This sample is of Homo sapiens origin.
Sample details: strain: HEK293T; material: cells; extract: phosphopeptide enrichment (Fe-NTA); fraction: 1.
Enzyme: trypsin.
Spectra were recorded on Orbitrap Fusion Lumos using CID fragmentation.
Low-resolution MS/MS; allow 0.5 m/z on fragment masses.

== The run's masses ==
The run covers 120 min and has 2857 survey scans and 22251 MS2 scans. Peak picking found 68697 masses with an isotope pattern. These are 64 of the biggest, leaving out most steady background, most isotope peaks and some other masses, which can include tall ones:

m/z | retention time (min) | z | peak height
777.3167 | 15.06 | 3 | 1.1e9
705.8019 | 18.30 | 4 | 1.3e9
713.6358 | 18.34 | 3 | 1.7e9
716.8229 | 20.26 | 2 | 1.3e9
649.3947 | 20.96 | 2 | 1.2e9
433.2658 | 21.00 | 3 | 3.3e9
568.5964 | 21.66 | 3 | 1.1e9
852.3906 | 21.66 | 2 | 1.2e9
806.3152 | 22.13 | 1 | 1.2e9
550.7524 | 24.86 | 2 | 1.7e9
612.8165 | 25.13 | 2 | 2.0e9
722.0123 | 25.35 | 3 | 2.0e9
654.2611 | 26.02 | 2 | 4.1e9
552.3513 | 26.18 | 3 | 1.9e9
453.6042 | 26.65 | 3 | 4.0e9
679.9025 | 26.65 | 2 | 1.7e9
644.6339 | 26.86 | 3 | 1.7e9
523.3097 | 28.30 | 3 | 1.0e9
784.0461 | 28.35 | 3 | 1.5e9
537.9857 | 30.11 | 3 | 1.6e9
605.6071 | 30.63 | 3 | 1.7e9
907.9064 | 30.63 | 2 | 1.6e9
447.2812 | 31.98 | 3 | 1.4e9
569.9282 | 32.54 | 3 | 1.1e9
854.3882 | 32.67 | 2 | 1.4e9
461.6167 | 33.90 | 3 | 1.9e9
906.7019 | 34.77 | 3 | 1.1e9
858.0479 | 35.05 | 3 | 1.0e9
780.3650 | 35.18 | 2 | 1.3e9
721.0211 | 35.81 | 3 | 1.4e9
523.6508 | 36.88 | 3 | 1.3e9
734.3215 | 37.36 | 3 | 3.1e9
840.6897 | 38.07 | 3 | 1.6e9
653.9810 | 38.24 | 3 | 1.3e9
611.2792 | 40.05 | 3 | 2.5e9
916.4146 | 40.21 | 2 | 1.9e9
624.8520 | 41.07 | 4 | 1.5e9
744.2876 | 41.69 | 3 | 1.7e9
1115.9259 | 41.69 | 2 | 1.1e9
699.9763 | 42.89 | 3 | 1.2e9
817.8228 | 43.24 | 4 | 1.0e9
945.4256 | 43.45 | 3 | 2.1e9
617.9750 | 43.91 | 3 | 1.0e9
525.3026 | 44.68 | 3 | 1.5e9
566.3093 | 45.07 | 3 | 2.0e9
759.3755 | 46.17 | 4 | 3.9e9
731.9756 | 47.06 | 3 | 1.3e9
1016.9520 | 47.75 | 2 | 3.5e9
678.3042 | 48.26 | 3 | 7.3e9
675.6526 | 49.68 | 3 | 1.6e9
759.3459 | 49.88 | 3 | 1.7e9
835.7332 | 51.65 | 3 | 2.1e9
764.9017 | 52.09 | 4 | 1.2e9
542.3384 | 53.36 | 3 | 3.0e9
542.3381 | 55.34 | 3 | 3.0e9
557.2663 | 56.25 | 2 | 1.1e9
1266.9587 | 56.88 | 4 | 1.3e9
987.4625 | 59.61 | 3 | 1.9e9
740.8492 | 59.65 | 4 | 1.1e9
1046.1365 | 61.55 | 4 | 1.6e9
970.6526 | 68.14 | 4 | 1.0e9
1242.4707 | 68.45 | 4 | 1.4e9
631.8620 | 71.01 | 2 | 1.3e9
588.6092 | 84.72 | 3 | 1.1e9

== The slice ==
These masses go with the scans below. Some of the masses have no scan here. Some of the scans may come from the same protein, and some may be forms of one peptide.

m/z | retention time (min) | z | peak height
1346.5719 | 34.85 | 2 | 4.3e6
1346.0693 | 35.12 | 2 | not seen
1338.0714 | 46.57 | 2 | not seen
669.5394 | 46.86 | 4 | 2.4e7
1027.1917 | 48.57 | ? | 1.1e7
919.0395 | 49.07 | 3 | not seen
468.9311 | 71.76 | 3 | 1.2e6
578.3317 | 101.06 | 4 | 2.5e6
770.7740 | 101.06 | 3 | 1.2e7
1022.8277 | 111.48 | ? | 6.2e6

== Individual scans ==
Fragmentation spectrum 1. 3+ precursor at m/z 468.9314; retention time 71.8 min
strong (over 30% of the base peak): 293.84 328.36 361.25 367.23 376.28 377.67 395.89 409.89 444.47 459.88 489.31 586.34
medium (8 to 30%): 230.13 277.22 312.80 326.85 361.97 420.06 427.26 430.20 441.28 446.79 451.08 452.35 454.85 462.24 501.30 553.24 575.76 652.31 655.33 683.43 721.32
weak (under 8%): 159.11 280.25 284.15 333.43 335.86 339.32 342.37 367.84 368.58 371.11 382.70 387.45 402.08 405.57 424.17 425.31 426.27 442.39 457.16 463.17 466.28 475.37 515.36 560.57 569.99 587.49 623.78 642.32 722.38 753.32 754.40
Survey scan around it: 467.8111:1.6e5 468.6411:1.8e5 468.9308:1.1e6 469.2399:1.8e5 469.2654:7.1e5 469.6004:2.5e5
Peptide: (tmt)-HWVS(ph)PLK(tmt)
Reliability: confident, 99%
Matched peaks: b4-H3PO4++ = 361.25 | y1 = 376.28 | y4-H3PO4++ = 328.36 | b5-H3PO4++ or b4++ = 409.89 | y3 = 586.34 | y3++ = 293.84 | b1 = 367.23 | y2 = 489.31 | y4++ or y5-H3PO4++ = 377.67 | b4-H3PO4 = 721.32 | b2 = 553.24 | b3 = 652.31 | y4-H3PO4 = 655.33 | b3++ = 326.85 | b2++ = 277.22 | y3 isotope = 587.49 | imm. W = 159.11 | b6++ = 515.36 | b6-H3PO4++ = 466.28 | b4-H3PO4 isotope = 722.38 | y5-H3PO4 = 754.40 | y4 = 753.32

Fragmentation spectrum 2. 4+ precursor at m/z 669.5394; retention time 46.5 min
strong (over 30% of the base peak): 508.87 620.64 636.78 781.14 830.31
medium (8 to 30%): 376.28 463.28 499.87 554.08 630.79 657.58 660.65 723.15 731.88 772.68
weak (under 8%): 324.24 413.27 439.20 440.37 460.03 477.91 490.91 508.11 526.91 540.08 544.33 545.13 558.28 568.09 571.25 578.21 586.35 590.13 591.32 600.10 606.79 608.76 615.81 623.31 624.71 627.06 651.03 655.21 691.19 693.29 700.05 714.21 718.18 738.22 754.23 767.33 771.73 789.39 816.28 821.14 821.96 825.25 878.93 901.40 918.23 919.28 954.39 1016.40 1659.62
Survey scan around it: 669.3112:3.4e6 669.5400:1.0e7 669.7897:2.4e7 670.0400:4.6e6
Peptide: (tmt)-GSSEQAES(ph)DNMDVPPEDDSK(tmt)
Reliability: fairly confident, 95%
Matched peaks: y7++ = 508.87 | b13++ = 830.31 | b12++ or b13-H3PO4++ = 781.14 | b11++ = 723.15 | y7-H2O++ = 499.87 | b12-H3PO4++ = 731.88 | b10++ = 657.58 | y1 = 376.28 | y2 = 463.28 | y6 = 919.28 | b5 = 718.18 | y4 = 693.29 | y3 = 578.21 | b10-H3PO4++ = 608.76 | b4 = 590.13 | y7 = 1016.40 | y11++ = 738.22 | b12-H2O++ = 771.73 | b6 = 789.39 | y9++ = 615.81 | y8++ = 558.28 | b11-H2O++ = 714.21

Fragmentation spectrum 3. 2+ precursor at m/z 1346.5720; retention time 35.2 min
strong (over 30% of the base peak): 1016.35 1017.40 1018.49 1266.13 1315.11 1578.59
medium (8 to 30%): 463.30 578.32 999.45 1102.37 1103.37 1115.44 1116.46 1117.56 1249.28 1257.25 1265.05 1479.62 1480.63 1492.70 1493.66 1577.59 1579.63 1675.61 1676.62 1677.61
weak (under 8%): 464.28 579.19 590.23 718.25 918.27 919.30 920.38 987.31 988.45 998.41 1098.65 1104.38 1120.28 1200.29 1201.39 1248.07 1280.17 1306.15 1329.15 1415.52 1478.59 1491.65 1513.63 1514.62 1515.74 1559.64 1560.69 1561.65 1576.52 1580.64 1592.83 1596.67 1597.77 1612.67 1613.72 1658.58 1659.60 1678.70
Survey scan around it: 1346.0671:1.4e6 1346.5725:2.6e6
Peptide: (tmt)-GSSEQAES(ph)DNM(ox)DVPPEDDSK(tmt) with an M+1 precursor
Reliability: tentative, 50%
Runners-up: (tmt)-GSSEQAES(ph)DN(deam)M(ox)DVPPEDDSK(tmt), doubtful, 30%
Matched peaks, taking the likeliest candidate: y7 = 1016.35 | b13-H3PO4 = 1577.59 | y8 = 1115.44 | y2 = 463.30 | b9-H3PO4 = 1102.37 | y3 = 578.32 | y7-NH3 = 999.45 | b13 = 1675.61 | y7-H2O = 998.41 | b7 = 918.27 | b12-H3PO4 = 1478.59 | y11 = 1491.65 | b13-NH3 isotope = 1659.60 | b13-NH3 = 1658.58 | y3 isotope = 579.19 | b12 = 1576.52 | y2 isotope = 464.28 | b4 = 590.23 | b5 = 718.25 | b12-NH3 = 1559.64

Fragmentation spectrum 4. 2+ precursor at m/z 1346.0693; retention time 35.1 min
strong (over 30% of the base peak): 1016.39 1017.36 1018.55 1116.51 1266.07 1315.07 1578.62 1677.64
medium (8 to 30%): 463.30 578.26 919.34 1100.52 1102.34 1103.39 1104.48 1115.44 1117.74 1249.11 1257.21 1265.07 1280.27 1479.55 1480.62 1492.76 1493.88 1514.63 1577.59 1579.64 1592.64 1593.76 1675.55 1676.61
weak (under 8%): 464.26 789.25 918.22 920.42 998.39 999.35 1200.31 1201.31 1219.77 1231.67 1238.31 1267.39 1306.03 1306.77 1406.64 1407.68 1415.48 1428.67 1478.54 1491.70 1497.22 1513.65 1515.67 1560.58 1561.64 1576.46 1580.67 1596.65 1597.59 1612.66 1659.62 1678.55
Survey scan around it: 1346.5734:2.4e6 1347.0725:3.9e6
Peptide: (tmt)-GSSEQAES(ph)DNM(ox)DVPPEDDSK(tmt)
Reliability: doubtful, 35%
Runners-up: (tmt)-GSS(ph)EQAESDNM(ox)DVPPEDDSK(tmt), doubtful, 25%; (tmt)-GS(ph)SEQAESDNM(ox)DVPPEDDSK(tmt), doubtful, 25%
Matched peaks, taking the likeliest candidate: y7 = 1016.39 | b13-H3PO4 = 1577.59 | y8 = 1115.44 | y2 = 463.30 | b9-H3PO4 = 1102.34 | b13 = 1675.55 | b9-H3PO4 isotope = 1103.39 | y3 = 578.26 | y6 = 919.34 | b12-H3PO4 = 1478.54 | y7-H2O = 998.39 | b9 = 1200.31 | y2 isotope = 464.26 | b12 = 1576.46 | y11 = 1491.70 | y6 isotope = 920.42 | b7 = 918.22 | b6 = 789.25

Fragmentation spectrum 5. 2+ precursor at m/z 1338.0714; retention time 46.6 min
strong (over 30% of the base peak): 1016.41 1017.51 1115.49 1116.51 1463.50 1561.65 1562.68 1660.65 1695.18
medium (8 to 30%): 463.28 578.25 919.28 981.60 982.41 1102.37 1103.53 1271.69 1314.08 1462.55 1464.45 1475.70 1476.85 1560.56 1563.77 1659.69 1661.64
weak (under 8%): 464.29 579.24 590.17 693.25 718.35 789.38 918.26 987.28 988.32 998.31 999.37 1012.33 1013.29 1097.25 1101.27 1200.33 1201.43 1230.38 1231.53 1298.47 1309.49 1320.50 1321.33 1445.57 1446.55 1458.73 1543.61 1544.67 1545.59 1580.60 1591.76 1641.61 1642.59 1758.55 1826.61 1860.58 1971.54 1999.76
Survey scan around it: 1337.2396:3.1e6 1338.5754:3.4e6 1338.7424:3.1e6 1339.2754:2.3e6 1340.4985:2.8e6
Same neutral mass as scan 2, at another charge and at about the same time. Shared peaks include scan 2's b4, b5, b6, y2, y3, y4, y6 and y7.
Peptide: (tmt)-GSSEQAES(ph)DNMDVPPEDDSK(tmt)
Reliability: confident, 99%
Matched peaks: y7 = 1016.41 | y7 isotope = 1017.51 | b13-H3PO4 isotope = 1562.68 | b13-H3PO4 = 1561.65 | y8 = 1115.49 | y8 isotope = 1116.51 | y13-H3PO4 or b13 = 1659.69 | b12-H3PO4 = 1462.55 | b9-H3PO4 = 1102.37 | y2 = 463.28 | b9-H3PO4 isotope = 1103.53 | b12 = 1560.56 | y3 = 578.25 | y11 = 1475.70 | y6 = 919.28 | y7-NH3 = 999.37 | b9 = 1200.33 | b7 = 918.26 | b12-NH3 isotope = 1544.67 | y7-H2O = 998.31 | b11 = 1445.57 | b13-NH3 = 1642.59 | b11 isotope = 1446.55 | b12-NH3 = 1543.61 | y2 isotope = 464.29 | b8-H3PO4 = 987.28 | b9 isotope = 1201.43 | b5 = 718.35 | b4 = 590.17 | y4 = 693.25 | y3 isotope = 579.24 | y9 = 1230.38 | b13-H2O = 1641.61 | b6 = 789.38 | b17-H3PO4 = 1999.76 | b8-H3PO4 isotope = 988.32 | y9 isotope = 1231.53 | y11-NH3 = 1458.73

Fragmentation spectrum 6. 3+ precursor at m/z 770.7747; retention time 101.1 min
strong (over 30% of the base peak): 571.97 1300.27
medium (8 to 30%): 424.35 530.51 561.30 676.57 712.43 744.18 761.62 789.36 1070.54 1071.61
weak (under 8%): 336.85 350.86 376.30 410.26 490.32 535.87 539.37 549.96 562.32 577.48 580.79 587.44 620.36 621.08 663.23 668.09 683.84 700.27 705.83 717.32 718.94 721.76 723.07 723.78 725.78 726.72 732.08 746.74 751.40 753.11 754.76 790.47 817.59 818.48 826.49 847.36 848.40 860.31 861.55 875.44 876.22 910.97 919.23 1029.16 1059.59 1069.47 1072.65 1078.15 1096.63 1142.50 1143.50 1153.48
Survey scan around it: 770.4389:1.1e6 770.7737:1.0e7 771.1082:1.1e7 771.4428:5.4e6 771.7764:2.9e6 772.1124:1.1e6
Peptide: (tmt)-K(tmt)LFPDT(ph)PLALDANK(tmt)
Reliability: confident, 99%
Matched peaks: b6-H3PO4++ = 571.97 | y8 = 1070.54 | b5++ = 530.51 | y4 or b8-H3PO4++ = 676.57 | b9++ = 761.62 | y8 isotope = 1071.61 | b9-H3PO4++ = 712.43 | b3++ = 424.35 | y3 = 561.30 | y5 = 789.36 | b3 = 847.36 | b8++ = 725.78 | b11++ = 875.44 | b11-H3PO4++ = 826.49 | y6 = 860.31 | y8++ = 535.87 | y5 isotope = 790.47 | b7-H3PO4++ = 620.36 | y9-H3PO4++ = 577.48 | y2 = 490.32 | b3 isotope = 848.40 | y9-H3PO4 = 1153.48 | y3 isotope = 562.32 | y1 = 376.30 | b6-H3PO4 = 1142.50 | b13-H3PO4++ = 919.23 | b2++ = 350.86 | b6-H3PO4 isotope = 1143.50

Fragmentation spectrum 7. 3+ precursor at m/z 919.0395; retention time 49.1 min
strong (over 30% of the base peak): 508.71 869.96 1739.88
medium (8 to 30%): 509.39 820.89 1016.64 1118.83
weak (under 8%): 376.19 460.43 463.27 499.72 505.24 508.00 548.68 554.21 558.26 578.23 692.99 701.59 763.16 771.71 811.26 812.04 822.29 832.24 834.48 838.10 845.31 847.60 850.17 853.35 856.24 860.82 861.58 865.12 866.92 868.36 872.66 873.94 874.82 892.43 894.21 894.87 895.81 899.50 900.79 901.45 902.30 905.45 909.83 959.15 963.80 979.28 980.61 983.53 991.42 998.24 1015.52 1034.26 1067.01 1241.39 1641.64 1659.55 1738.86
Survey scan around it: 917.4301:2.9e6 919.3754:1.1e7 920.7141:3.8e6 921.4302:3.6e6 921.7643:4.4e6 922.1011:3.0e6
Peptide: (tmt)-GSS(ph)EQAES(ph)DNMDVPPEDDSK(tmt)
Reliability: tentative, 45%
Runners-up: (tmt)-GS(ph)SEQAES(ph)DNMDVPPEDDSK(tmt), tentative, 45%
Matched peaks, taking the likeliest candidate: y7++ = 508.71 | b14-H3PO4++ or b13++ = 869.96 | y7 = 1016.64 | b12++ = 820.89 | b11++ = 763.16 | b12-H3PO4++ = 771.71 | y14-H3PO4++ = 894.87 | y2 = 463.27 | b13-H3PO4 = 1641.64 | y6++ = 460.43 | y5 = 822.29 | y6-NH3 = 902.30 | b7 = 998.24 | b14-H2O++ = 909.83 | y3 = 578.23 | y1 = 376.19 | y8++ = 558.26

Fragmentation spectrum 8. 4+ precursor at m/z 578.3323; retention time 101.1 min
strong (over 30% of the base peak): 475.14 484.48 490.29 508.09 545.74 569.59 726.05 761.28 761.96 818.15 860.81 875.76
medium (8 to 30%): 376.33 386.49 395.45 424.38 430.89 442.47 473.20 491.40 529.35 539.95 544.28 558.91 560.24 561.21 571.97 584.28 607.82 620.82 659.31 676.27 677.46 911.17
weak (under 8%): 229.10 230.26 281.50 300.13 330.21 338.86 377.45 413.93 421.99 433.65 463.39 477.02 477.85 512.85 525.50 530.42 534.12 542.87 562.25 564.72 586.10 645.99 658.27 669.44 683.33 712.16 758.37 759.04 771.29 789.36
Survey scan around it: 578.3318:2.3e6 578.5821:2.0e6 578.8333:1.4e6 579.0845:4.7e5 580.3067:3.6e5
Same neutral mass as scan 6, in a different charge state and at about the same time. Shared peaks include that scan's b3++, b8++, b9++, b11++, y1, y2, y3 and y5.
Peptide: (tmt)-K(tmt)LFPDT(ph)PLALDANK(tmt)
Reliability: confident, 99%
Matched peaks: b9++ = 761.28 | b8++ = 726.05 | y2 = 490.29 | b10++ = 818.15 | b11++ = 875.76 | y1 = 376.33 | y3 = 561.21 | y4 = 676.27 | b6-H3PO4++ = 571.97 | y5++ = 395.45 | b6++ or b7-H3PO4++ = 620.82 | y2-NH3 or b4++ = 473.20 | b3++ = 424.38 | y2 isotope = 491.40 | b12++ = 911.17 | y4-NH3 = 659.31 | y6++ = 430.89 | y3-NH3 = 544.28 | y5 = 789.36 | y1 isotope = 377.45 | b7++ = 669.44 | y3 isotope = 562.25 | y4-H2O = 658.27

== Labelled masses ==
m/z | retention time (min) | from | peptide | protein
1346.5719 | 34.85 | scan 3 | (tmt)-GSSEQAES(ph)DNM(ox)DVPPEDDSK(tmt) with an M+1 precursor (uncertain) | ILF3, if the peptide is right
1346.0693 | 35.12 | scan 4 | (tmt)-GSSEQAES(ph)DNM(ox)DVPPEDDSK(tmt) (site uncertain) | ILF3
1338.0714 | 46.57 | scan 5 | (tmt)-GSSEQAES(ph)DNMDVPPEDDSK(tmt) | ILF3
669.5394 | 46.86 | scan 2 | (tmt)-GSSEQAES(ph)DNMDVPPEDDSK(tmt) | ILF3
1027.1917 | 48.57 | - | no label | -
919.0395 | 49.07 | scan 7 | (tmt)-GSS(ph)EQAES(ph)DNMDVPPEDDSK(tmt) (site uncertain) | ILF3
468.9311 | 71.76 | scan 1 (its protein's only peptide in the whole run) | (tmt)-HWVS(ph)PLK(tmt) | ZNF594 (rests on one peptide)
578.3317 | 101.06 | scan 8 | (tmt)-K(tmt)LFPDT(ph)PLALDANK(tmt) | ILF3
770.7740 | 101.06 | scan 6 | (tmt)-K(tmt)LFPDT(ph)PLALDANK(tmt) | ILF3
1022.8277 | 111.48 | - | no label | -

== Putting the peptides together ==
- Scans 2, 4, 5, 6, 7 and 8: 2 peptides of Interleukin enhancer-binding factor 3 (ILF3, Q12906). These scans cover residues 55-74 and 587-600 of its 894 residues. Scan 3 may belong here too.